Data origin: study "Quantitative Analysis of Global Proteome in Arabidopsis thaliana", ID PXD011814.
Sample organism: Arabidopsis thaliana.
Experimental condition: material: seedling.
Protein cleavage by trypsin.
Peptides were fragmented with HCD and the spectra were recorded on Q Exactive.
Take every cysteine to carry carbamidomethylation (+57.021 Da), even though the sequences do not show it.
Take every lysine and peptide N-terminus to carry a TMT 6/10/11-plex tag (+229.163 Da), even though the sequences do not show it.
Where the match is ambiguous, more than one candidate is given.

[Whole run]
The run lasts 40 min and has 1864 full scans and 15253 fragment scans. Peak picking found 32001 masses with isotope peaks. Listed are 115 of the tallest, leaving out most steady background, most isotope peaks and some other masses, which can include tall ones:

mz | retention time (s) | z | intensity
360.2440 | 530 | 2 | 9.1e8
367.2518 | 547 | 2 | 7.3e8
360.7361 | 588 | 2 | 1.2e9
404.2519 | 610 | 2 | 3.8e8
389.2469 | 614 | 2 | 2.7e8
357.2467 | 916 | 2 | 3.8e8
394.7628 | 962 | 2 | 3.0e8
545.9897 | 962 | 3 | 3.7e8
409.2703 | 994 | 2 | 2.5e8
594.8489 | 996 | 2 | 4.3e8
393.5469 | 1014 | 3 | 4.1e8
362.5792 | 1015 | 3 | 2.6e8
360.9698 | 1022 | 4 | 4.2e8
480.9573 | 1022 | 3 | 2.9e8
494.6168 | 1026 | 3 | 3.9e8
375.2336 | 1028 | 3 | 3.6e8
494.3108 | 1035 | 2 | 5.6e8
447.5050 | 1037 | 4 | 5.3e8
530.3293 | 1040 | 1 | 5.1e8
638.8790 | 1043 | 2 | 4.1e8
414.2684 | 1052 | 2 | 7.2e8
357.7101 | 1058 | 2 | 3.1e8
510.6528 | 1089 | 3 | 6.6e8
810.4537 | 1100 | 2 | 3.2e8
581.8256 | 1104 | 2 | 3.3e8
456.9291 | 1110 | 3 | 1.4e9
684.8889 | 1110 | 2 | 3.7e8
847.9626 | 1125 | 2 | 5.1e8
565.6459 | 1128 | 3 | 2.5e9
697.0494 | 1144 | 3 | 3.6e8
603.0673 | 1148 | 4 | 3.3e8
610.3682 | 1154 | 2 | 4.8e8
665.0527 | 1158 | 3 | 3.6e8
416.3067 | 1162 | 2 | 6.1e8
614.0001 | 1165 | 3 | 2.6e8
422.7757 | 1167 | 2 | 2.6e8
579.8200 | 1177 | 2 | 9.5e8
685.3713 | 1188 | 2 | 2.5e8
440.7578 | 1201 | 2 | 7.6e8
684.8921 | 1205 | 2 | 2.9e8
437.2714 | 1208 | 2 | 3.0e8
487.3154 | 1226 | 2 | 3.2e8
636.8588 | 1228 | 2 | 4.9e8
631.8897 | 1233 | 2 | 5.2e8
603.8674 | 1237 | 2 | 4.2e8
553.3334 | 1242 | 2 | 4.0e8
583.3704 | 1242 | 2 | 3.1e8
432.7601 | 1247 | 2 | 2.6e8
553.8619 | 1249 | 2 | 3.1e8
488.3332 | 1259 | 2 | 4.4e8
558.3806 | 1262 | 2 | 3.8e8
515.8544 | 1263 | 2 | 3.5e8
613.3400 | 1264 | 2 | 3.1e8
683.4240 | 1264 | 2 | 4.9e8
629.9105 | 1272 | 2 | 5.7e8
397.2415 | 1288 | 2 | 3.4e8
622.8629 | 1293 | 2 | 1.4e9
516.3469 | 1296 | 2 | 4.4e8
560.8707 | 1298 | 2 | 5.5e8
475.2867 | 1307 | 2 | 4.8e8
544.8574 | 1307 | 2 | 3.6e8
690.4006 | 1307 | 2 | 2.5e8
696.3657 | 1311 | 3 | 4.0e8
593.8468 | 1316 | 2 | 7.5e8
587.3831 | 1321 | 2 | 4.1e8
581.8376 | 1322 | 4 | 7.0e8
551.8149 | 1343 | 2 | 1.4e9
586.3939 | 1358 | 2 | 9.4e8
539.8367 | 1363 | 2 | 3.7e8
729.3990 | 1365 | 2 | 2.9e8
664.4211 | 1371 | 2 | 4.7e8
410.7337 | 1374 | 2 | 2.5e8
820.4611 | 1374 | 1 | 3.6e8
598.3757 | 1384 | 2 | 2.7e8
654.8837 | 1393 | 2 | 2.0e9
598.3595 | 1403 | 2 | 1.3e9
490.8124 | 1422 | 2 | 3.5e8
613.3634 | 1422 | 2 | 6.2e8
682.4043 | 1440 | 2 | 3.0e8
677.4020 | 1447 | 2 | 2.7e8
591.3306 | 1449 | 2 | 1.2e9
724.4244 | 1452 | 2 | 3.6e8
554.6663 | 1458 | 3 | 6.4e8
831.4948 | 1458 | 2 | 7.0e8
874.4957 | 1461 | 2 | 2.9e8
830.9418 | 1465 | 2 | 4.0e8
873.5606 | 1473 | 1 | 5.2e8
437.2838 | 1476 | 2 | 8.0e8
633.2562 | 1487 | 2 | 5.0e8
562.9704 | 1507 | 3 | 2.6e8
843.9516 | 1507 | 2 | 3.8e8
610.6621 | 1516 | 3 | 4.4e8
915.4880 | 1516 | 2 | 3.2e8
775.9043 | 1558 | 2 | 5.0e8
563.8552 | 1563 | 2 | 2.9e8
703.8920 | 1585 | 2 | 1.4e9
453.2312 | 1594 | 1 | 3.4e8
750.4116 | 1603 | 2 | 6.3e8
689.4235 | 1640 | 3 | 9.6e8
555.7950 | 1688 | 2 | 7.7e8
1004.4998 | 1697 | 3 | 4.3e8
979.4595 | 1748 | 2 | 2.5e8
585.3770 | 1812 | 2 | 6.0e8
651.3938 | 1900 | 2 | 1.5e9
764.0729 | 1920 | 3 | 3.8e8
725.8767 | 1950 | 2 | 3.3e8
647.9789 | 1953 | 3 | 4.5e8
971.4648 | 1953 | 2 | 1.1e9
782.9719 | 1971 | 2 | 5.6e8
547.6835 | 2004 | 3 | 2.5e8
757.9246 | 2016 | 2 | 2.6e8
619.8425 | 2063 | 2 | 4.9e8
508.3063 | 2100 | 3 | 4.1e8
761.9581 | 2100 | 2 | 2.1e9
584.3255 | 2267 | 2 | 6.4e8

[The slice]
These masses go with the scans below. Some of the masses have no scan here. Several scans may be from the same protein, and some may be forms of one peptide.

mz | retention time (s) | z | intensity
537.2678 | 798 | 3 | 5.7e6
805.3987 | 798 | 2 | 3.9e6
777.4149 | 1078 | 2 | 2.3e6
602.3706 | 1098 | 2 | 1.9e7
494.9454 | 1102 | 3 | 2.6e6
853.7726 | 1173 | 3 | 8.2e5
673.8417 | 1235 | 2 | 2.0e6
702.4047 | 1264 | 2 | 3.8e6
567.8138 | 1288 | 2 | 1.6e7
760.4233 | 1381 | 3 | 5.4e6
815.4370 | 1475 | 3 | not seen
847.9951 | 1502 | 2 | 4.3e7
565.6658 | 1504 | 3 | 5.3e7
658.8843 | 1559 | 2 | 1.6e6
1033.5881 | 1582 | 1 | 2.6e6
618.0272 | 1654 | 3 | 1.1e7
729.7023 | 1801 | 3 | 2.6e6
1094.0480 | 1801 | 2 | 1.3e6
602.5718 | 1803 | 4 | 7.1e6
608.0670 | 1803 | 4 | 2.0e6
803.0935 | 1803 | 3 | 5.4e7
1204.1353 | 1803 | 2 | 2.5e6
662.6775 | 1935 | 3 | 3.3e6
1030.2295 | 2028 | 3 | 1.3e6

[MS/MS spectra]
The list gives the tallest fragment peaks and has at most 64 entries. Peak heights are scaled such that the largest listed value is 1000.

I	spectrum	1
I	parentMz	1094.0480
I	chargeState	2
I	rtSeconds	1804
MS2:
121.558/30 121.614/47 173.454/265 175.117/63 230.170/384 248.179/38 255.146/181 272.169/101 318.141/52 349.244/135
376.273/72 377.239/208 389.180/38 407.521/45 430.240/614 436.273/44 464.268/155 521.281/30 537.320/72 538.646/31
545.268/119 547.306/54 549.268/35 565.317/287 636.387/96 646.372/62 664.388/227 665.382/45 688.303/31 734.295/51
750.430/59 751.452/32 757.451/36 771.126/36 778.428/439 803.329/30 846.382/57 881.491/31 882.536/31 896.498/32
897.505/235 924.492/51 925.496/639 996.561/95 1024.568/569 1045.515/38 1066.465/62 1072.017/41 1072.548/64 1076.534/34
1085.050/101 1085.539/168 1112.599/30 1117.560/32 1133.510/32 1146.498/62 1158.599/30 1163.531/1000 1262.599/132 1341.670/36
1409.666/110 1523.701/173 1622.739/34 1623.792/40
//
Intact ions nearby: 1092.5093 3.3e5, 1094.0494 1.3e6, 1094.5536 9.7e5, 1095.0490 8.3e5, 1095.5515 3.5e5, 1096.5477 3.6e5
Fragment assignments: 175.12 [y1 +R], 272.17 [y2 +P], 430.24 [y4 +SA], 545.27 [y5 +D], 846.38 [y8 +ATE], 1066.47 [y10 +GY], 1163.53 [y11 +P], 1262.60 [y12 +V], 1409.67 [y13 +F], 1523.70 [y14 +N], 377.24 [b1 +F], 464.27 [b2 +S], 565.32 [b3 +T], 664.39 [b4 +V], 778.43 [b5 +N], 925.50 [b6 +F], 1024.57 [b7 +V], 255.15 [y2-17], 1146.50 [y11-17], 547.31 [b3-18], 646.37 [b4-18], 349.24 [a1], 436.27 [a2], 537.32 [a3], 636.39 [a4], 750.43 [a5], 897.51 [a6], 1085.05 [prec-18(2+)], 1085.54 [prec-17(2+)], 389.18 [internal PGYA], 230.17 [whole tag]
Matches:
1) FSTVNFVPGYATEDSAPR: secure

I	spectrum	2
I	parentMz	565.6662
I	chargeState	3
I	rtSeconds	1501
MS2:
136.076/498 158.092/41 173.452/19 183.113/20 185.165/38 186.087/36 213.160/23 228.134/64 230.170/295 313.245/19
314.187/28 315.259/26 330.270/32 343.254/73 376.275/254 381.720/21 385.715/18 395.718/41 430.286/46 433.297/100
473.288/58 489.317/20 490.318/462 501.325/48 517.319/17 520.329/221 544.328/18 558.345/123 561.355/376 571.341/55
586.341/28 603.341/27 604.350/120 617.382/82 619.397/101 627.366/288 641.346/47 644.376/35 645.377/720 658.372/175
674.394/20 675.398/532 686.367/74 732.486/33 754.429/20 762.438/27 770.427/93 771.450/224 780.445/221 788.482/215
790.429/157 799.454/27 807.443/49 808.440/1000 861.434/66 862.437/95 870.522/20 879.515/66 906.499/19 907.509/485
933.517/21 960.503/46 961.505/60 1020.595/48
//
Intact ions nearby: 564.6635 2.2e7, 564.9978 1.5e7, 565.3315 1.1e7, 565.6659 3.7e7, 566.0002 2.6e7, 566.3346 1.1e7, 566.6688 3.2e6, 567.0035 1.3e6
Fragment assignments: 376.28 [y1 +K], 490.32 [y2 +N], 561.36 [y3 +A], 675.40 [y4 +N], 788.48 [y5 +L], 343.25 [b1 +I], 430.29 [b2 +S], 501.33 [b3 +A], 558.35 [b4 +G], 645.38 [b5 +S], 808.44 [b6 +Y], 907.51 [b7 +V], 1020.60 [b8 +L], 473.29 [y2-17], 544.33 [y3-17], 658.37 [y4-17], 771.45 [y5-17], 870.52 [y6-17], 627.37 [b5-18], 790.43 [b6-18], 315.26 [a1], 617.38 [a5], 780.45 [a6], 879.52 [a7], 158.09 [internal NA-28], 185.17 [internal VL-28], 186.09 [internal NA], 213.16 [internal VL], 228.13 [internal LN], 136.08 [Y immonium], 230.17 [whole tag]
Matches:
1) ISAGSYVLNANK: secure

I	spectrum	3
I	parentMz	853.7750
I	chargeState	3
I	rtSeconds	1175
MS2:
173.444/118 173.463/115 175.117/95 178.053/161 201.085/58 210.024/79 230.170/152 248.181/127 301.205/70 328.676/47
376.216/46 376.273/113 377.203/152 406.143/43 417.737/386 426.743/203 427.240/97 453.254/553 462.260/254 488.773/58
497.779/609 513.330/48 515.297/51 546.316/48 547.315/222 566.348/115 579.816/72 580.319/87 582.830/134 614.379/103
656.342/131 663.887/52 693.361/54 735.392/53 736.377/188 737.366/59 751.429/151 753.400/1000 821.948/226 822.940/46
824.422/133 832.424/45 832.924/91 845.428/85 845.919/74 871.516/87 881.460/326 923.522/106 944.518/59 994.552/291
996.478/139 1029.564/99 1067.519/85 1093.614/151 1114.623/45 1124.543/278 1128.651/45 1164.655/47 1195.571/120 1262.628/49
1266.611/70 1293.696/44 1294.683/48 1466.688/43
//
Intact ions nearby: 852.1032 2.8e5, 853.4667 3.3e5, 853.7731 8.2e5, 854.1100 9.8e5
Fragment assignments: 175.12 [y1 +R], 656.34 [y5], 328.68 [y5(2+)], 753.40 [y6 +P], 377.20 [y6(2+)], 824.42 [y7 +A], 881.46 [y8 +G], 996.48 [y9 +D], 1067.52 [y10 +A], 1124.54 [y11 +G], 1195.57 [y12 +A], 1266.61 [y13 +A], 1466.69 [y15 +AE], 301.21 [b1 +A], 566.35 [b4 +PPA], 751.43 [b6 +GQ], 923.52 [b8 +TA], 994.55 [b9 +A], 1093.61 [b10 +V], 1164.66 [b11 +A], 1293.70 [b12 +E], 736.38 [y6-17], 845.43 [y18-18(2+)], 845.92 [y18-17(2+)], 201.09 [internal AE], 230.17 [whole tag]
Matches:
1) APPAGQTAAVAEAAGADGAPPQQQR: secure

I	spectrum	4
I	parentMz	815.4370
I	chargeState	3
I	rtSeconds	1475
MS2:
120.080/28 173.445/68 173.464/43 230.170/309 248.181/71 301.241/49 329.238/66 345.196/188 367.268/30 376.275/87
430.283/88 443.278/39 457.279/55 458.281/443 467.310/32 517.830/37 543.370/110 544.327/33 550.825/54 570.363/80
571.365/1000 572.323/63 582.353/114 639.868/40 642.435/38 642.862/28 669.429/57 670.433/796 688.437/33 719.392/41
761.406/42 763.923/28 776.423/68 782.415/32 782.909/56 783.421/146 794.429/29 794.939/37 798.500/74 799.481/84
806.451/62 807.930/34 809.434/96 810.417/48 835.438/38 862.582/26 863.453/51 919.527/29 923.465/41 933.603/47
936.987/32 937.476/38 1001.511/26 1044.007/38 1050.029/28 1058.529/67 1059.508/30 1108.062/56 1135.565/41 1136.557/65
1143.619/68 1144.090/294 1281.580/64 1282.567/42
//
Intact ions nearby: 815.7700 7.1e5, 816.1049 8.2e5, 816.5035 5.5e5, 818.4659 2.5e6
Fragment assignments: 376.28 [y1 +K], 367.27 [y2(2+) +K], 862.58 [y3 +E], 933.60 [y4 +A], 467.31 [y4(2+)], 517.83 [y5(2+) +T], 582.35 [y6(2+) +E], 639.87 [y7(2+) +D], 761.41 [y10(2+) +GGE], 863.45 [y12(2+) +GF], 936.99 [y13(2+) +F], 1001.51 [y14(2+) +E], 1058.53 [y15(2+) +N], 329.24 [b1 +V], 443.28 [b2 +N], 572.32 [b3 +E], 719.39 [b4 +F], 776.42 [b5 +G], 923.47 [b6 +F], 1281.58 [b10], 1050.03 [y15-17(2+)], 301.24 [a1], 544.33 [a3], 809.43 [prec-18(3+)], 120.08 [F immonium], 230.17 [whole tag]
Matches:
1) VNEFGFGGEDETAEKK: secure

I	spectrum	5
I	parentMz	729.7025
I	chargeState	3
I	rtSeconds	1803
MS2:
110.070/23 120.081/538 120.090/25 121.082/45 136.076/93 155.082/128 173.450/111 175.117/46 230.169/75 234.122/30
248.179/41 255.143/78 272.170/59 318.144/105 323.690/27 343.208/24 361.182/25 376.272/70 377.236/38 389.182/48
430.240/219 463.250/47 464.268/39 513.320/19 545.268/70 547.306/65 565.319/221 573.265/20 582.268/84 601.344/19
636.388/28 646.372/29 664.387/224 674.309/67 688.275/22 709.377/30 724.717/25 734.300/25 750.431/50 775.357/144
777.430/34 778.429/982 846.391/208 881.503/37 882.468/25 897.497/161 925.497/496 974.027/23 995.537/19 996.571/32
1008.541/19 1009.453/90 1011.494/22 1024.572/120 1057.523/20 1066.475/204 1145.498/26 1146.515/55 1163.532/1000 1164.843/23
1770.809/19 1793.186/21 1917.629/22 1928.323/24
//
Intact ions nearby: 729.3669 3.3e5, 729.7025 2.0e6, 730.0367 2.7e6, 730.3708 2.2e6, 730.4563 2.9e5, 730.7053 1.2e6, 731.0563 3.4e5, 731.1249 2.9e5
The same neutral mass as scan 1, in a different charge state and at about the same time. The peaks in common include that scan's b7, y1, y2, y4, y5, y8, y10 and y11.
Fragment assignments: 175.12 [y1 +R], 272.17 [y2 +P], 343.21 [y3 +A], 430.24 [y4 +S], 545.27 [y5 +D], 674.31 [y6 +E], 775.36 [y7 +T], 846.39 [y8 +A], 1009.45 [y9 +Y], 1066.48 [y10 +G], 1163.53 [y11 +P], 582.27 [y11(2+)], 377.24 [b1 +F], 464.27 [b2 +S], 565.32 [b3 +T], 664.39 [b4 +V], 778.43 [b5 +N], 925.50 [b6 +F], 1024.57 [b7 +V], 255.14 [y2-17], 1146.52 [y11-17], 573.27 [y11-18(2+)], 547.31 [b3-18], 646.37 [b4-18], 636.39 [a4], 750.43 [a5], 897.50 [a6], 996.57 [a7], 155.08 [internal PG], 318.14 [internal PGY], 389.18 [internal PGYA], 120.08 [F immonium], 136.08 [Y immonium], 230.17 [whole tag], 121.08 [F immonium isotope]
Matches:
1) FSTVNFVPGYATEDSAPR: secure

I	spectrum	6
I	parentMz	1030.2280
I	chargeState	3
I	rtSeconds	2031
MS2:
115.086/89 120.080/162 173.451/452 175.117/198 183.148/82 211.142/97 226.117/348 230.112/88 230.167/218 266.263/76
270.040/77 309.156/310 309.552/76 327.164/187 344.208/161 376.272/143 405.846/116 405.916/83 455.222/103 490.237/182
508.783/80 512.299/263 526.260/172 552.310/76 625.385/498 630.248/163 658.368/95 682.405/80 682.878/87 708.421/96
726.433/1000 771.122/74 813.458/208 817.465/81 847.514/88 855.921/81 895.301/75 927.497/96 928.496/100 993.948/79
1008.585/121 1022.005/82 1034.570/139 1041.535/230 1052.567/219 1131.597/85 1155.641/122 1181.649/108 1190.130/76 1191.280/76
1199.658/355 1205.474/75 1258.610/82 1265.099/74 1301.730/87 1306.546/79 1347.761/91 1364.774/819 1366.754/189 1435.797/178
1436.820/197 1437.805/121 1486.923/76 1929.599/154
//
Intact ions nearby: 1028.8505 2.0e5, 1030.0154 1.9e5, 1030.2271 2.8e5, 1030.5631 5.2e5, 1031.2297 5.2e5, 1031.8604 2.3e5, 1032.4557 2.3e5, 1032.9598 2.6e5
Fragment assignments: 175.12 [y1 +R], 490.24 [y3 +WE], 813.46 [y6 +PLL], 927.50 [y7 +N], 1041.54 [y8 +N], 1364.77 [y11 +PII], 682.88 [y11(2+)], 1435.80 [y12 +A], 344.21 [b1 +N], 512.30 [b3 +PA], 625.39 [b4 +I], 726.43 [b5 +T], 1052.57 [b8 +PQT], 1199.66 [b9 +F], 708.42 [b5-18], 1034.57 [b8-18], 1181.65 [b9-18], 183.15 [internal PI-28], 211.14 [internal PI], 226.12 [internal PQ], 230.11 [internal QT], 309.16 [internal TPQ-18], 327.16 [internal TPQ], 455.22 [internal PQTQ], 526.26 [internal PQTQA], 552.31 [internal PIINN], 120.08 [F immonium], 230.17 [whole tag], 928.50 [y7 isotope]
Matches:
1) NPAITPQTFPQTQAPIINNPLLWER: secure

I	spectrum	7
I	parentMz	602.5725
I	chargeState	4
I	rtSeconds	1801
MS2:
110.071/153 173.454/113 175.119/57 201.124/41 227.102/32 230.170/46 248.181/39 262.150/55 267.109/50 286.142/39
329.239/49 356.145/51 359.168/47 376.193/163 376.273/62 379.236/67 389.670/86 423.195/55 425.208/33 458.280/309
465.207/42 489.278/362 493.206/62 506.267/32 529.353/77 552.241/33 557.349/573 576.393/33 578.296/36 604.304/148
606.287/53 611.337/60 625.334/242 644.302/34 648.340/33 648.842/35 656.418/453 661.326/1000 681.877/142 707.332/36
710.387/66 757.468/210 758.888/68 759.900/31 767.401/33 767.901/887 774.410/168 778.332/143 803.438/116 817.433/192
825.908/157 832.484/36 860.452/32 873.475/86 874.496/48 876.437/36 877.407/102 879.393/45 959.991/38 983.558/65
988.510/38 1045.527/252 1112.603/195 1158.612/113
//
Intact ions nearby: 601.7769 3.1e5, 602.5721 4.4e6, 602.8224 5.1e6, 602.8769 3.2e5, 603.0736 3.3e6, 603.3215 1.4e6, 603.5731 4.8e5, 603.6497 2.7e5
Fragment assignments: 175.12 [y1 +R], 262.15 [y2 +S], 376.19 [y3 +N], 489.28 [y4 +L], 604.30 [y5 +D], 661.33 [y6 +G], 774.41 [y7 +I], 873.48 [y8 +V], 988.51 [y9 +D], 1045.53 [y10 +G], 1158.61 [y11 +L], 648.34 [y12(2+) +H], 825.91 [y15(2+) +PEE], 876.44 [y16(2+) +T], 329.24 [b1 +V], 458.28 [b2 +E], 557.35 [b3 +V], 656.42 [b4 +V], 757.47 [b5 +T], 983.56 [b7 +PE], 1112.60 [b8 +E], 625.33 [b9(2+) +H], 681.88 [b10(2+) +L], 710.39 [b11(2+) +G], 767.90 [b12(2+) +D], 817.43 [b13(2+) +V], 359.17 [y3-17], 644.30 [y6-17], 529.35 [a3], 201.12 [internal VT], 227.10 [internal PE], 267.11 [internal EH], 286.14 [internal LGD], 356.15 [internal PEE], 423.20 [internal HLGD], 493.21 [internal PEEH], 606.29 [internal PEEHL], 110.07 [H immonium], 230.17 [whole tag], 648.84 [y12(2+) isotope]
Matches:
1) VEVVTPEEHLGDVIGDLNSR: secure

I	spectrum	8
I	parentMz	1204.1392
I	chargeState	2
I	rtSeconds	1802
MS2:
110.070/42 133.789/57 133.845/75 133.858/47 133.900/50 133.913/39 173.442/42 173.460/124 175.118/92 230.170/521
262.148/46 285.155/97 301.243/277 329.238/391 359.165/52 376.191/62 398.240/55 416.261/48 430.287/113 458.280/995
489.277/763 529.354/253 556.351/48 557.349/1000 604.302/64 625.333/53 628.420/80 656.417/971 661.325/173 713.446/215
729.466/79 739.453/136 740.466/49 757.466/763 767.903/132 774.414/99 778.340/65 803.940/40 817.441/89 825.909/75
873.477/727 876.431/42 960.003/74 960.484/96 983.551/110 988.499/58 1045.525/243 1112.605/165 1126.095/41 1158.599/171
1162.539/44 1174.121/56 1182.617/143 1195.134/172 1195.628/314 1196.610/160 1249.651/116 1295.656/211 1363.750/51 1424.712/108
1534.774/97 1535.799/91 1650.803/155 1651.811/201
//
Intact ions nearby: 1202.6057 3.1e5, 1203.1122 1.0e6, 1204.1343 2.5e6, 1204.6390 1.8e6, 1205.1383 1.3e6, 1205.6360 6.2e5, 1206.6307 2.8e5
The same neutral mass as scan 7, at another charge and at about the same time. Shared peaks include that scan's y6, y7, y8, y9, y10, y11, y15(2+) and y16(2+).
Fragment assignments: 175.12 [y1 +R], 262.15 [y2 +S], 376.19 [y3 +N], 489.28 [y4 +L], 604.30 [y5 +D], 661.33 [y6 +G], 774.41 [y7 +I], 873.48 [y8 +V], 988.50 [y9 +D], 1045.53 [y10 +G], 1158.60 [y11 +L], 1295.66 [y12 +H], 1424.71 [y13 +E], 1650.80 [y15 +PE], 825.91 [y15(2+)], 876.43 [y16(2+) +T], 329.24 [b1 +V], 458.28 [b2 +E], 557.35 [b3 +V], 656.42 [b4 +V], 757.47 [b5 +T], 983.55 [b7 +PE], 1112.61 [b8 +E], 1249.65 [b9 +H], 1534.77 [b12 +LGD], 767.90 [b12(2+)], 817.44 [b13(2+) +V], 960.00 [b16(2+) +IGD], 359.17 [y3-17], 739.45 [b5-18], 301.24 [a1], 430.29 [a2], 529.35 [a3], 628.42 [a4], 729.47 [a5], 1195.13 [prec-18(2+)], 1195.63 [prec-17(2+)], 110.07 [H immonium], 230.17 [whole tag], 1651.81 [y15 isotope]
Matches:
1) VEVVTPEEHLGDVIGDLNSR: secure

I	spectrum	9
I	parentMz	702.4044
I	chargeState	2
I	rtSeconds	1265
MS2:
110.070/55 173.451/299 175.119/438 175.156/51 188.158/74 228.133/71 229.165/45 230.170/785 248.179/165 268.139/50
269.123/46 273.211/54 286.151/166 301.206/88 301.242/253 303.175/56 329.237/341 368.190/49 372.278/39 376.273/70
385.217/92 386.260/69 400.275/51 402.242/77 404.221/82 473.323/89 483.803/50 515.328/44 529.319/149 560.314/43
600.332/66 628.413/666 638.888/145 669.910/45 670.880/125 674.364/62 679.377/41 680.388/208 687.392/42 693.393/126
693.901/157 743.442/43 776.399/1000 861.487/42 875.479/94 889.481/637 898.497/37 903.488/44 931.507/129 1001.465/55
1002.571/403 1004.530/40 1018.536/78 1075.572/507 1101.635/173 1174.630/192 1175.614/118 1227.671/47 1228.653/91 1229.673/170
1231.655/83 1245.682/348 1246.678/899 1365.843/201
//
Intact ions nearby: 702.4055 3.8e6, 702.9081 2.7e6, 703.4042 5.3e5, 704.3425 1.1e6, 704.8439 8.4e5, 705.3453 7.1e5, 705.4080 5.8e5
Fragment assignments: 175.12 [y1 +R], 303.18 [y2 +Q], 402.24 [y3 +V], 515.33 [y4 +I], 628.41 [y5 +L], 743.44 [y6 +D], 931.51 [y8 +ST], 1018.54 [y9 +S], 1075.57 [y10 +G], 329.24 [b1 +V], 386.26 [b2 +G], 776.40 [b6], 889.48 [b7 +L], 1002.57 [b8 +I], 1101.64 [b9 +V], 1229.67 [b10 +Q], 286.15 [y2-17], 385.22 [y3-17], 301.24 [a1], 861.49 [a7], 693.39 [prec-18(2+)], 693.90 [prec-17(2+)], 228.13 [internal VQ], 230.17 [whole tag]
Matches:
1) VGSSTDLIVQR: secure

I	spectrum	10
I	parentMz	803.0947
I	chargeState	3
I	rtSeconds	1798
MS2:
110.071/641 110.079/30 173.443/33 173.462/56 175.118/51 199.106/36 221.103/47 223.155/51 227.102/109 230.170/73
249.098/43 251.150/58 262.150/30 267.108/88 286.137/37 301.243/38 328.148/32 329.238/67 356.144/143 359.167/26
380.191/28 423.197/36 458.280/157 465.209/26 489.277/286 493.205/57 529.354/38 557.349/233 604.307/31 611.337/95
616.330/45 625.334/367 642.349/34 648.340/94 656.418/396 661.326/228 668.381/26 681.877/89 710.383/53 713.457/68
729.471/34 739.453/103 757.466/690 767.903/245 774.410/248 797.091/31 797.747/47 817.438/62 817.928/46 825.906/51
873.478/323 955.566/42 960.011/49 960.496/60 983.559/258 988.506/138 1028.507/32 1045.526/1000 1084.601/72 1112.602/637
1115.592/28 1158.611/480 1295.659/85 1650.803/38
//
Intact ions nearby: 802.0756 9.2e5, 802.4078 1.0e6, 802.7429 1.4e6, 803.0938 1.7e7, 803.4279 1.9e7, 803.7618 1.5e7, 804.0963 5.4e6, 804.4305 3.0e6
Same neutral mass as scan 7, in a different charge state and at about the same time. Shared peaks include scan 7's y6, y7, y8, y9, y10, y11, y12(2+) and y15(2+).
Fragment assignments: 175.12 [y1 +R], 262.15 [y2 +S], 489.28 [y4 +LN], 604.31 [y5 +D], 661.33 [y6 +G], 774.41 [y7 +I], 873.48 [y8 +V], 988.51 [y9 +D], 1045.53 [y10 +G], 1158.61 [y11 +L], 1295.66 [y12 +H], 648.34 [y12(2+)], 1650.80 [y15 +PEE], 825.91 [y15(2+)], 329.24 [b1 +V], 458.28 [b2 +E], 557.35 [b3 +V], 656.42 [b4 +V], 757.47 [b5 +T], 983.56 [b7 +PE], 1112.60 [b8 +E], 625.33 [b9(2+) +H], 681.88 [b10(2+) +L], 710.38 [b11(2+) +G], 767.90 [b12(2+) +D], 817.44 [b13(2+) +V], 960.01 [b16(2+) +IGD], 359.17 [y3-17], 1028.51 [y10-17], 739.45 [b5-18], 616.33 [b9-18(2+)], 301.24 [a1], 529.35 [a3], 729.47 [a5], 955.57 [a7], 1084.60 [a8], 797.09 [prec-18(3+)], 199.11 [internal TP], 223.16 [internal HL-28], 227.10 [internal PE], 249.10 [internal EH-18], 251.15 [internal HL], 267.11 [internal EH], 286.14 [internal LGD], 328.15 [internal TPE], 356.14 [internal PEE], 380.19 [internal EHL], 423.20 [internal HLGD], 493.21 [internal PEEH], 110.07 [H immonium], 230.17 [whole tag]
Matches:
1) VEVVTPEEHLGDVIGDLNSR: secure

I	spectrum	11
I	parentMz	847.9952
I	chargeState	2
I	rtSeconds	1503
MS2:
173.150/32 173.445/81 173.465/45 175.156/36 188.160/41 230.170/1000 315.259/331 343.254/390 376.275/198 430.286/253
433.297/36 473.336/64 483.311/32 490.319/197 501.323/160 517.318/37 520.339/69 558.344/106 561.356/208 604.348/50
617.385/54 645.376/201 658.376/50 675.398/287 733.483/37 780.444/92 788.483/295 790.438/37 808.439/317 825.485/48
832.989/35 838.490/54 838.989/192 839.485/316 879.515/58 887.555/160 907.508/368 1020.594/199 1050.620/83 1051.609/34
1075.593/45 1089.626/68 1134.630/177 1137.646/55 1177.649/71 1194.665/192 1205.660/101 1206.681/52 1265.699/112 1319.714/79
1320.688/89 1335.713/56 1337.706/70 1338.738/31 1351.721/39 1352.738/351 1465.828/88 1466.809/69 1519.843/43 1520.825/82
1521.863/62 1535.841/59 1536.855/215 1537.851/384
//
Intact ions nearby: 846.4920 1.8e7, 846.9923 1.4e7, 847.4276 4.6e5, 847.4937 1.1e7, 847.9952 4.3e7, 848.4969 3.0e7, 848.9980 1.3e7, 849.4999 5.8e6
Same neutral mass as scan 2, in a different charge state and at about the same time. The peaks in common include that scan's b6, b7, b8, y1, y2, y3, y4 and y5.
Fragment assignments: 376.28 [y1 +K], 490.32 [y2 +N], 561.36 [y3 +A], 675.40 [y4 +N], 788.48 [y5 +L], 887.56 [y6 +V], 1050.62 [y7 +Y], 1137.65 [y8 +S], 1194.67 [y9 +G], 1265.70 [y10 +A], 1352.74 [y11 +S], 343.25 [b1 +I], 430.29 [b2 +S], 501.32 [b3 +A], 558.34 [b4 +G], 645.38 [b5 +S], 808.44 [b6 +Y], 907.51 [b7 +V], 1020.59 [b8 +L], 1134.63 [b9 +N], 1205.66 [b10 +A], 1319.71 [b11 +N], 658.38 [y4-17], 1177.65 [y9-17], 1335.71 [y11-17], 483.31 [b3-18], 315.26 [a1], 617.39 [a5], 780.44 [a6], 879.52 [a7], 838.99 [prec-18(2+)], 839.49 [prec-17(2+)], 230.17 [whole tag]
Matches:
1) ISAGSYVLNANK: secure

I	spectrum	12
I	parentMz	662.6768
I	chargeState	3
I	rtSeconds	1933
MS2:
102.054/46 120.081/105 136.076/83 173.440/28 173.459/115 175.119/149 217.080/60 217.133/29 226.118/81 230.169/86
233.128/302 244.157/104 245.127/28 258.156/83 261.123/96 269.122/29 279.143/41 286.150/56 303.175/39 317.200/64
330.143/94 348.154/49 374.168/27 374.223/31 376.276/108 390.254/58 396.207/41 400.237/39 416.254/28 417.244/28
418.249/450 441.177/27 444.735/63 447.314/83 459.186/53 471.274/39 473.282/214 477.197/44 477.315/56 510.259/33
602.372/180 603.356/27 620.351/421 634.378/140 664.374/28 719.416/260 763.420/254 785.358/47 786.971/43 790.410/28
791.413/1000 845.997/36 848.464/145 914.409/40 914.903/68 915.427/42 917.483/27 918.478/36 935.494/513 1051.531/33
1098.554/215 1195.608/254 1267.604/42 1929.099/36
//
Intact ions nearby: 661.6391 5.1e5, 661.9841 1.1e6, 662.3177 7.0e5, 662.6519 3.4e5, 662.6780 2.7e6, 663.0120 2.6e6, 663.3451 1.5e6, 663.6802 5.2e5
Fragment assignments: 175.12 [y1 +R], 303.18 [y2 +Q], 473.28 [y4 +GL], 620.35 [y5 +F], 719.42 [y6 +V], 848.46 [y7 +E], 935.49 [y8 +S], 1098.55 [y9 +Y], 1195.61 [y10 +P], 317.20 [b1 +S], 418.25 [b2 +T], 791.41 [b5 +PFQ[Deamidated]], 1051.53 [b7 +PY], 1267.60 [b9 +SE], 286.15 [y2-17], 917.48 [y8-18], 400.24 [b2-18], 390.25 [a2], 763.42 [a5], 217.08 [internal SE], 217.13 [internal PF-28], 233.13 [internal PY-28], 245.13 [internal PF], 261.12 [internal PY], 330.14 [internal PYS-18], 348.15 [internal PYS], 374.17 [internal PFQ[Deamidated]], 477.20 [internal Q[Deamidated]PYS], 102.05 [E immonium], 120.08 [F immonium], 136.08 [Y immonium], 230.17 [whole tag]
Matches:
1) STPFQ[Deamidated]PYSEVFGLQR: favoured
2) STPFQ[Deamidated]PYSEVFGIQR: outside chance
These differ only by I and L, which have the same mass.

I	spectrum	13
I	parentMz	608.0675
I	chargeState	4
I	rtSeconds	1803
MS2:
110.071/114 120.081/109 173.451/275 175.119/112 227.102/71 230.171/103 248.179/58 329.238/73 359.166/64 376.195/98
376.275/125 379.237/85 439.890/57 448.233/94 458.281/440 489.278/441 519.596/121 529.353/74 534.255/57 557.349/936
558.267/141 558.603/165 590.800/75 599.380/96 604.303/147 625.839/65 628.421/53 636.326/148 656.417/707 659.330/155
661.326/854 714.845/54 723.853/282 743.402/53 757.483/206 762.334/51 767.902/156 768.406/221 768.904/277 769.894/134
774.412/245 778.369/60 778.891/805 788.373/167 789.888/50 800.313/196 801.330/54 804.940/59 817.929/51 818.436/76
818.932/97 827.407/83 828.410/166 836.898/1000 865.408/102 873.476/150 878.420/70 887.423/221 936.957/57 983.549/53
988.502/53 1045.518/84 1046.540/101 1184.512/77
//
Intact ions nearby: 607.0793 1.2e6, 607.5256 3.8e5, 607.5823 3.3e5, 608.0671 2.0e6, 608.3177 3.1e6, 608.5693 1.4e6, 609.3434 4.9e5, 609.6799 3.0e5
Relative to scan 8, this peptide measures about 21.98 Da heavier. Shared peaks include scan 8's b4, y1, y3, y4, y5, y6, y7 and y8. Shifted by that mass, divided by the ion's charge: that scan's b12(2+) to 778.89, y15(2+) to 836.90, y16(2+) to 887.42.
Fragment assignments: 175.12 [y1 +R], 376.20 [y3 +NS], 489.28 [y4 +L], 604.30 [y5 +D], 661.33 [y6 +G], 774.41 [y7 +I], 873.48 [y8 +V], 534.26 [y10(2+) +GD[Cation:Na]], 590.80 [y11(2+) +L], 659.33 [y12(2+) +H], 439.89 [y12(3+)], 723.85 [y13(2+) +E], 788.37 [y14(2+) +E], 836.90 [y15(2+) +P], 558.27 [y15(3+)], 887.42 [y16(2+) +T], 936.96 [y17(2+) +V], 329.24 [b1 +V], 458.28 [b2 +E], 557.35 [b3 +V], 656.42 [b4 +V], 778.89 [b12(2+)], 359.17 [y3-17], 714.85 [y13-18(2+)], 878.42 [y16-18(2+)], 529.35 [a3], 628.42 [a4], 227.10 [internal PE], 110.07 [H immonium], 230.17 [whole tag], 558.60 [y15(3+) isotope]
Matches:
1) VEVVTPEEHLGDVIGDLNSR, carrying a sodium ion in place of a proton (+21.982 Da) at an undetermined site: probable

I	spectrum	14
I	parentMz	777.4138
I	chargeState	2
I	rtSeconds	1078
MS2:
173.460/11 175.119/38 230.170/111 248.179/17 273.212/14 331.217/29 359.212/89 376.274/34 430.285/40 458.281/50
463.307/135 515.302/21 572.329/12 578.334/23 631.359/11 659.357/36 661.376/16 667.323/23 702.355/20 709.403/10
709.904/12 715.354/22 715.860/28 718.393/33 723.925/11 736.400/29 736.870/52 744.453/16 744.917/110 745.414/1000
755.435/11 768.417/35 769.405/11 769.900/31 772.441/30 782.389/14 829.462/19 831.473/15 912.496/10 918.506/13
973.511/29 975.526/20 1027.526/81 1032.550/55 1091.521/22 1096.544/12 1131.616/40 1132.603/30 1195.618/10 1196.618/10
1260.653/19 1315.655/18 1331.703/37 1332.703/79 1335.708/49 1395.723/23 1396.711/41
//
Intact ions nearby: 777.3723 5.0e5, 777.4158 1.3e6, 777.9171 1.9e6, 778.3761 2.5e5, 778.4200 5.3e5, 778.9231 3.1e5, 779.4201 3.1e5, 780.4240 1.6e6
Fragment assignments: 376.27 [y1 +K], 463.31 [y2 +S], 578.33 [y3 +D], 782.39 [y5 +GM[Oxidation]], 1096.54 [y9], 1195.62 [y10 +V], 359.21 [b1 +E], 458.28 [b2 +V], 515.30 [b3 +G], 572.33 [b4 +G], 659.36 [b5 +S], 772.44 [b6 +L], 829.46 [b7 +G], 1091.52 [b9 +M[Oxidation]D], 661.38 [y4-64], 718.39 [y5-64], 831.47 [y6-64], 918.51 [y7-64], 975.53 [y8-64], 1032.55 [y9-64], 1131.62 [y10-64], 912.50 [b8-64], 1027.53 [b9-64], 331.22 [a1], 430.29 [a2], 631.36 [a5], 745.41 [prec-64(2+)], 768.42 [prec-18(2+)], 230.17 [whole tag], 1196.62 [y10 isotope]
Matches:
1) EVGGSLGM[Oxidation]DSK: secure

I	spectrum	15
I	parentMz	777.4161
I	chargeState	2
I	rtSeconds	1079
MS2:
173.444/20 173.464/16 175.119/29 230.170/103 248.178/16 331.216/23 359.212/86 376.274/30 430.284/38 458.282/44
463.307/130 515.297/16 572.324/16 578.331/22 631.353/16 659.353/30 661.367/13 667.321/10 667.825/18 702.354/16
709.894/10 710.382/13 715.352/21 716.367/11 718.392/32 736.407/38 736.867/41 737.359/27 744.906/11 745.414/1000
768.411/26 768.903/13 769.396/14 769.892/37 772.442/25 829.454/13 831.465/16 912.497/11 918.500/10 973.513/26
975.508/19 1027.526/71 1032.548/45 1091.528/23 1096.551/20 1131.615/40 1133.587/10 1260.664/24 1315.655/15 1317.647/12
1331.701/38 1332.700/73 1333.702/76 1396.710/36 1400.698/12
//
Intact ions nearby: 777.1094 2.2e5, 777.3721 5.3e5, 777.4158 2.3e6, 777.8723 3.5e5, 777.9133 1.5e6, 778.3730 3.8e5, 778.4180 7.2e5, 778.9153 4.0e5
The same precursor as scan 14 and at about the same time. Recurring here: scan 14's b5, b6, b7, b9, y1, y2, y3 and y9.
Fragment assignments: 376.27 [y1 +K], 463.31 [y2 +S], 578.33 [y3 +D], 1096.55 [y9], 359.21 [b1 +E], 458.28 [b2 +V], 515.30 [b3 +G], 572.32 [b4 +G], 659.35 [b5 +S], 772.44 [b6 +L], 829.45 [b7 +G], 1091.53 [b9 +M[Oxidation]D], 661.37 [y4-64], 718.39 [y5-64], 1032.55 [y9-64], 1131.62 [y10-64], 912.50 [b8-64], 1027.53 [b9-64], 331.22 [a1], 430.28 [a2], 745.41 [prec-64(2+)], 768.41 [prec-18(2+)], 768.90 [prec-17(2+)], 230.17 [whole tag]
Matches:
1) EVGGSLGM[Oxidation]DSK: secure

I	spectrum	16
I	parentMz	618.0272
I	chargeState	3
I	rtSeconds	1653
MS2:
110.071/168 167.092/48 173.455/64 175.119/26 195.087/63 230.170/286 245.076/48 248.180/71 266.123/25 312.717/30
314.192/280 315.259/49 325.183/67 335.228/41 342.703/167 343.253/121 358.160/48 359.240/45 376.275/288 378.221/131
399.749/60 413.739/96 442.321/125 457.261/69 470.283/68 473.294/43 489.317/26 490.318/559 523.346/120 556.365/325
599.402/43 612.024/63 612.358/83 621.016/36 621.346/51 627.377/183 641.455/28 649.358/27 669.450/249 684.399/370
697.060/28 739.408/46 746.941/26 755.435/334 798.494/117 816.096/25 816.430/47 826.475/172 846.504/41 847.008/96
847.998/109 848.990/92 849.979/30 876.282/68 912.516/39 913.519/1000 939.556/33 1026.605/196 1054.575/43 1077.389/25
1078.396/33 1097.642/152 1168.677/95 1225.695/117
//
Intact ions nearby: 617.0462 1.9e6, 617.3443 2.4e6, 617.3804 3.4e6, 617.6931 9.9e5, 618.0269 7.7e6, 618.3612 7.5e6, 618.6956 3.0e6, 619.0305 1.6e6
Fragment assignments: 376.28 [y1 +K], 490.32 [y2 +N], 627.38 [y3 +H], 314.19 [y3(2+)], 684.40 [y4 +G], 342.70 [y4(2+)], 755.44 [y5 +A], 378.22 [y5(2+)], 826.48 [y6 +A], 413.74 [y6(2+)], 939.56 [y7 +L], 470.28 [y7(2+)], 1054.58 [y8 +D], 343.25 [b1 +I], 442.32 [b2 +V], 556.37 [b3 +N], 669.45 [b4 +L], 798.49 [b5 +E], 913.52 [b6 +D], 1026.61 [b7 +L], 1097.64 [b8 +A], 1168.68 [b9 +A], 1225.70 [b10 +G], 473.29 [y2-17], 315.26 [a1], 641.46 [a4], 612.02 [prec-18(3+)], 612.36 [prec-17(3+)], 167.09 [internal GH-28], 195.09 [internal GH], 245.08 [internal ED], 266.12 [internal AGH], 358.16 [internal LED], 110.07 [H immonium], 230.17 [whole tag]
Matches:
1) IVNLEDLAAGHNK: secure

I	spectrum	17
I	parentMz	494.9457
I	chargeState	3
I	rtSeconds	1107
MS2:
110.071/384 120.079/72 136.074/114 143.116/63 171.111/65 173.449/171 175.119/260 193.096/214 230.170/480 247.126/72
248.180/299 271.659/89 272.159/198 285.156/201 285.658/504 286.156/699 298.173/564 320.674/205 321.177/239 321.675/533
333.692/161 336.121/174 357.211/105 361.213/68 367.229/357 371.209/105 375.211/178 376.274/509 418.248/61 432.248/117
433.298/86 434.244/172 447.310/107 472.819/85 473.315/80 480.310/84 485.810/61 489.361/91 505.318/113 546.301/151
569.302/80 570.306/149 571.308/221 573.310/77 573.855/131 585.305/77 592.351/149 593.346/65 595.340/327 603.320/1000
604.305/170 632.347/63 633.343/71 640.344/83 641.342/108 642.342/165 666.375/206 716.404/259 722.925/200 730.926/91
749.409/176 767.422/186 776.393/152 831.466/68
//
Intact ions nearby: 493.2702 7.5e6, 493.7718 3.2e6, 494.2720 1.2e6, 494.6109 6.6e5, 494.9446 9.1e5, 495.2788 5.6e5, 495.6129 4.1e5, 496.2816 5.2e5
Fragment assignments: 175.12 [y1 +R], 546.30 [y5], 603.32 [y6 +G], 716.40 [y7 +L], 367.23 [b1 +H], 480.31 [b2 +I], 595.34 [b3 +D], 298.17 [b3(2+)], 666.38 [b4 +A], 333.69 [b4(2+)], 767.42 [b5 +T], 585.31 [y6-18], 749.41 [b5-18], 375.21 [b5-18(2+)], 272.16 [internal TLG], 285.16 [internal GNL], 110.07 [H immonium], 230.17 [whole tag]
Matches:
1) HIDATLGSGNLR: secure

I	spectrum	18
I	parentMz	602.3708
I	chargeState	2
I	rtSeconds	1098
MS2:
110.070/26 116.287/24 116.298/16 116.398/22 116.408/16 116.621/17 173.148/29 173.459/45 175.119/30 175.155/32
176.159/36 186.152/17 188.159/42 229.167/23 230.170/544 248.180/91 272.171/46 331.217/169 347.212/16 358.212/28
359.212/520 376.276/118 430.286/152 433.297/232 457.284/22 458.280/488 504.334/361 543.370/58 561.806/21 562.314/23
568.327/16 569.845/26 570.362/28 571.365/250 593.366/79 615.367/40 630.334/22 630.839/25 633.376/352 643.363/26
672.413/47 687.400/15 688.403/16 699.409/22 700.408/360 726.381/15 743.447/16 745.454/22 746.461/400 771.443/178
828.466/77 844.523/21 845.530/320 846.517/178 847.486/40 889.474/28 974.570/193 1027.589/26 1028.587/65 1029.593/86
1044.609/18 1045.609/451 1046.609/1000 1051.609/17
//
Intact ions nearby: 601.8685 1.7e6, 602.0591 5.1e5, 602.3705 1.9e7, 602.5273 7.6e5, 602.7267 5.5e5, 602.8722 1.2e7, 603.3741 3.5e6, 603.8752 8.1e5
Fragment assignments: 376.28 [y1 +K], 433.30 [y2 +G], 504.33 [y3 +A], 633.38 [y4 +E], 746.46 [y5 +I], 845.53 [y6 +V], 359.21 [b1 +E], 458.28 [b2 +V], 571.37 [b3 +I], 700.41 [b4 +E], 771.44 [b5 +A], 828.47 [b6 +G], 615.37 [y4-18], 331.22 [a1], 430.29 [a2], 543.37 [a3], 672.41 [a4], 743.45 [a5], 593.37 [prec-18(2+)], 230.17 [whole tag]
Matches:
1) EVIEAGK: secure

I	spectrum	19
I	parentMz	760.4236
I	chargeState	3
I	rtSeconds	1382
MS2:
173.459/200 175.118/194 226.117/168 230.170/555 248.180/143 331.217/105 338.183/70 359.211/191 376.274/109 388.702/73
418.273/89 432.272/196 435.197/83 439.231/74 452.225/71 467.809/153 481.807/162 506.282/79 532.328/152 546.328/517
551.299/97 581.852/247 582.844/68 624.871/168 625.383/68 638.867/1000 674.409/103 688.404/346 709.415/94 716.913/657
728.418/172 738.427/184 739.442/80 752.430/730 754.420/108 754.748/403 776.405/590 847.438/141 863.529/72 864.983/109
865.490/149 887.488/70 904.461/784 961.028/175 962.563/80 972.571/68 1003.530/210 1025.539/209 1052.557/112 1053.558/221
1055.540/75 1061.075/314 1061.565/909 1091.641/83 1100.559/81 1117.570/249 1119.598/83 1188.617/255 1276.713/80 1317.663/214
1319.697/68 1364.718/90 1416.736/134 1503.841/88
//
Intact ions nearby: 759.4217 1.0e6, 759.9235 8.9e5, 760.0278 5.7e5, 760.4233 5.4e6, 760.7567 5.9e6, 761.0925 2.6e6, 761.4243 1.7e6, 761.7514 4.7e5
Fragment assignments: 175.12 [y1 +R], 338.18 [y2 +Y], 452.23 [y3 +N], 551.30 [y4 +V], 776.41 [y6 +PQ], 388.70 [y6(2+)], 847.44 [y7 +A], 904.46 [y8 +G], 1003.53 [y9 +V], 1117.57 [y10 +N], 1188.62 [y11 +A], 1317.66 [y12 +E], 1416.74 [y13 +V], 887.49 [y14(2+) +K], 961.03 [y15(2+) +F], 359.21 [b1 +E], 506.28 [b2 +F], 863.53 [b3 +K], 432.27 [b3(2+)], 481.81 [b4(2+) +V], 1091.64 [b5 +E], 546.33 [b5(2+)], 581.85 [b6(2+) +A], 1276.71 [b7 +N], 638.87 [b7(2+)], 688.40 [b8(2+) +V], 716.91 [b9(2+) +G], 1503.84 [b10 +A], 752.43 [b10(2+)], 864.98 [b12(2+) +PQ], 435.20 [y3-17], 1100.56 [y10-17], 331.22 [a1], 754.42 [prec-18(3+)], 754.75 [prec-17(3+)], 226.12 [internal PQ], 439.23 [internal PQVN], 230.17 [whole tag], 865.49 [b12(2+) isotope]
Matches:
1) EFKVEANVGAPQVNYR: secure

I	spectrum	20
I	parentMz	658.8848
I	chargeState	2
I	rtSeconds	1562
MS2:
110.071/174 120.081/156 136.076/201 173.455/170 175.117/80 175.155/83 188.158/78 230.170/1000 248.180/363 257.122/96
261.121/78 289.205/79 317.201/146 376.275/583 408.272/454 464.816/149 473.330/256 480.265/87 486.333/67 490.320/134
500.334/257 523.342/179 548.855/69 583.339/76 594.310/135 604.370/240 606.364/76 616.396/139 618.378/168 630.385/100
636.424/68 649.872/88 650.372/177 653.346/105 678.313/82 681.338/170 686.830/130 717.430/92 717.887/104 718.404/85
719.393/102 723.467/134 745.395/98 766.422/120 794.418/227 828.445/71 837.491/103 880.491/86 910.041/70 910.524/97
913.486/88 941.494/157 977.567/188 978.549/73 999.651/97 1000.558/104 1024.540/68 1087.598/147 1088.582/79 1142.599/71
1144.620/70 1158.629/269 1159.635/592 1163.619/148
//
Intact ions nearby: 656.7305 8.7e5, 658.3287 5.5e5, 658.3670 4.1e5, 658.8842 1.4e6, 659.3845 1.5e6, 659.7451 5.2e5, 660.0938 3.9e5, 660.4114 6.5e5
Fragment assignments: 376.28 [y1 +K], 523.34 [y2 +F], 636.42 [y3 +L], 723.47 [y4 +S], 837.49 [y5 +N], 1000.56 [y6 +Y], 317.20 [b1 +S], 480.27 [b2 +Y], 594.31 [b3 +N], 681.34 [b4 +S], 794.42 [b5 +L], 941.49 [b6 +F], 289.21 [a1], 653.35 [a4], 766.42 [a5], 649.87 [prec-18(2+)], 650.37 [prec-17(2+)], 120.08 [F immonium], 136.08 [Y immonium], 230.17 [whole tag]
Matches:
1) SYNSLFK: secure

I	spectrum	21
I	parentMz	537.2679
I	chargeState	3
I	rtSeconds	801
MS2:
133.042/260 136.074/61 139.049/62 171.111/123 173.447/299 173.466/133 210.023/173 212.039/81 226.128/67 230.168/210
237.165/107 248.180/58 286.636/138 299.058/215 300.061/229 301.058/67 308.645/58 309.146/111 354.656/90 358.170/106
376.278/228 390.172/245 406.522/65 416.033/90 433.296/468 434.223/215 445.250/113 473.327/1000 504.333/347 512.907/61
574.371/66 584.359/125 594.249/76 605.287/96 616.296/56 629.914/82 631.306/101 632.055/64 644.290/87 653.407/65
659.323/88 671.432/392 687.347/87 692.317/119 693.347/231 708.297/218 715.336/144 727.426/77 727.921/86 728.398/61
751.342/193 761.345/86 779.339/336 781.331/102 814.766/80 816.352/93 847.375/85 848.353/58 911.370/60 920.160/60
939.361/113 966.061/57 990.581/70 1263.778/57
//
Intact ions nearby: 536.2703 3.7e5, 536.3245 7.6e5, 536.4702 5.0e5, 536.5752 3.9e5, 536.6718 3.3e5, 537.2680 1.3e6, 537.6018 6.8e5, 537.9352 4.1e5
Fragment assignments: 376.28 [y1 +K], 473.33 [y2 +P], 237.17 [y2(2+)], 574.37 [y3 +T], 671.43 [y4 +P], 434.22 [b2 +GM[Oxidation]], 594.25 [b3 +C], 708.30 [b4 +N], 779.34 [b5 +A], 939.36 [b6 +C], 653.41 [y4-18], 715.34 [b5-64], 751.34 [a5], 911.37 [a6], 133.04 [C(cam) immonium], 230.17 [whole tag]
Matches:
1) GM[Oxidation]CNACPTPK: secure

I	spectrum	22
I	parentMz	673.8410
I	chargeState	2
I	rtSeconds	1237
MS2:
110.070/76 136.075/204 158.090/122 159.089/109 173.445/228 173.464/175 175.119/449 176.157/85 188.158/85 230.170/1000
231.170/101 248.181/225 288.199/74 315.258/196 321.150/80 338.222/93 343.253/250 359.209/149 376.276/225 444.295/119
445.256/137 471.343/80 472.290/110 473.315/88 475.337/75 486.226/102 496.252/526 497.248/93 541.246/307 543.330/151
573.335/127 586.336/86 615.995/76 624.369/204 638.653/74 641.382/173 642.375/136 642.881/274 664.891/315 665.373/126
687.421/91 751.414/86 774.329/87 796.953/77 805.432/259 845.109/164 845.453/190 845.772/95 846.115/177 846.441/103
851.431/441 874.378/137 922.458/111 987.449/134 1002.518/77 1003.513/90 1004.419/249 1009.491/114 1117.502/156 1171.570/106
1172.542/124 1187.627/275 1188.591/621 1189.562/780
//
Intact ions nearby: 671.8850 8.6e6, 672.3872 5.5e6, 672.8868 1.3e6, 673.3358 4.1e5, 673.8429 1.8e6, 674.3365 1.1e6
Fragment assignments: 175.12 [y1 +R], 496.25 [y4 +ASY], 774.33 [y6 +YD], 1004.42 [y8 +TE], 343.25 [b1 +I], 444.30 [b2 +T], 573.34 [b3 +E], 851.43 [b5 +YD], 922.46 [b6 +A], 1009.49 [b7 +S], 1172.54 [b8 +Y], 158.09 [y1-17], 321.15 [y2-17], 315.26 [a1], 136.08 [Y immonium]
Matches:
1) ITEYDASYR: secure

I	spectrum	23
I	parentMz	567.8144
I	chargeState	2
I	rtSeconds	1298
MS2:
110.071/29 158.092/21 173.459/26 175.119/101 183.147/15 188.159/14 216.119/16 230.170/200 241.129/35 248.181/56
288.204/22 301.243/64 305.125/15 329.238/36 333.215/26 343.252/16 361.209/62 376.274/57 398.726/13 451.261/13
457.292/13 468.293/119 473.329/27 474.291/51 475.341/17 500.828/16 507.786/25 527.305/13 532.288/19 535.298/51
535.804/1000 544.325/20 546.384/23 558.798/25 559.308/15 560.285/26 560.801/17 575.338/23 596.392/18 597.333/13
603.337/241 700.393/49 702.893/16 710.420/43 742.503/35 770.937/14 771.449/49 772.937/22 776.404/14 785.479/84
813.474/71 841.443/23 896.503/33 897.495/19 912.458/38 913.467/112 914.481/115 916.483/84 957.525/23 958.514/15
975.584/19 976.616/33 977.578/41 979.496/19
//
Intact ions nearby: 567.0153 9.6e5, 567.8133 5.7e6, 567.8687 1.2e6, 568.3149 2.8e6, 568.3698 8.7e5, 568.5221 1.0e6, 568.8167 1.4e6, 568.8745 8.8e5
Fragment assignments: 175.12 [y1 +R], 532.29 [y4 +PIM[Oxidation]], 361.21 [b1 +M], 474.29 [b2 +L], 603.34 [b3 +E], 700.39 [b4 +P], 813.47 [b5 +I], 158.09 [y1-17], 305.13 [y2-17], 468.29 [y4-64], 597.33 [y5-64], 710.42 [y6-64], 896.50 [b6-64], 333.22 [a1], 575.34 [a3], 785.48 [a5], 230.17 [whole tag]
Matches:
1) MLEPIM[Oxidation]R: secure

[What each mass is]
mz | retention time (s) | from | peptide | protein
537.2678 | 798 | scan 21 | GM[Oxidation]CNACPTPK | At1g78830
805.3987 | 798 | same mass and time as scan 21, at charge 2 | GM[Oxidation]CNACPTPK | At1g78830
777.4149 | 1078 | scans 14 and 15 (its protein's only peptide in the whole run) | EVGGSLGM[Oxidation]DSK | MCA23.20 (rests on one peptide)
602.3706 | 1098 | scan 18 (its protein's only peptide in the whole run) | EVIEAGK | Nucleolar protein 56 (A0A178WNA8) (rests on one peptide)
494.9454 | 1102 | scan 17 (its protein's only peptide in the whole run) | HIDATLGSGNLR | MOB1A (or a close relative) (rests on one peptide)
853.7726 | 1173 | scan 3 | APPAGQTAAVAEAAGADGAPPQQQR | Transmembrane CLPTM1 family protein (A0A5S9Y6K4)
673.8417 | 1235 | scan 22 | ITEYDASYR | At1g78830 (or a close relative)
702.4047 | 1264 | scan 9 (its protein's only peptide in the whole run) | VGSSTDLIVQR | RH37 (or a close relative) (rests on one peptide)
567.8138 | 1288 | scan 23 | MLEPIM[Oxidation]R | CPEFG
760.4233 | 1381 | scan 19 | EFKVEANVGAPQVNYR | CPEFG
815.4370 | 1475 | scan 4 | VNEFGFGGEDETAEKK | Transmembrane CLPTM1 family protein (A0A5S9Y6K4)
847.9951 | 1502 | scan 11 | ISAGSYVLNANK | CPEFG
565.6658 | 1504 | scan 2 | ISAGSYVLNANK | CPEFG
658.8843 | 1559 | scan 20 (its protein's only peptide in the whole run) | SYNSLFK | At2g37230 (rests on one peptide)
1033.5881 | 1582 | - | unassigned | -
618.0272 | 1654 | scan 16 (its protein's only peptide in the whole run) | IVNLEDLAAGHNK | SRP-54C (or a close relative) (rests on one peptide)
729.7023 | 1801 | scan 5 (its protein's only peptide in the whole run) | FSTVNFVPGYATEDSAPR | HERK1 (rests on one peptide)
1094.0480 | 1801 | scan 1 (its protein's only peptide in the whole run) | FSTVNFVPGYATEDSAPR | HERK1 (rests on one peptide)
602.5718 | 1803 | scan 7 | VEVVTPEEHLGDVIGDLNSR | CPEFG
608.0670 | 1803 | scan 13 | VEVVTPEEHLGDVIGDLNSR with a sodium ion in place of a proton (+21.982 Da) (unlocalised) | CPEFG
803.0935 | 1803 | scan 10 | VEVVTPEEHLGDVIGDLNSR | CPEFG
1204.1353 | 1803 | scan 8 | VEVVTPEEHLGDVIGDLNSR | CPEFG
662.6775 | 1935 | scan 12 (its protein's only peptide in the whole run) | STPFQ[Deamidated]PYSEVFGLQR (I or L uncertain) | LHCB4.2 (or a close relative) (rests on one peptide)
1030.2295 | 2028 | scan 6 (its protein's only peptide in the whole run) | NPAITPQTFPQTQAPIINNPLLWER | Similarity to transcription regulator (Q9FK48) (rests on one peptide)

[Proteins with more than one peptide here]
- Scans 2, 7, 8, 10, 11, 13, 19 and 23: 4 peptides of Elongation factor G, chloroplastic (CPEFG, Q9SI75). These scans cover residues 422-433, 555-570 and 687-713 of its 783 residues.
- Scans 3 and 4: 2 peptides of Transmembrane CLPTM1 family protein (At5g23575, A0A5S9Y6K4). These scans cover residues 2-26 and 565-580 of its 593 residues.
- Scans 21 and 22: 2 peptides of EP1-like glycoprotein 2 (At1g78830, Q9ZVA2). These scans cover residues 42-50 and 347-356 of its 455 residues. 1 of the peptides could also come from a close relative.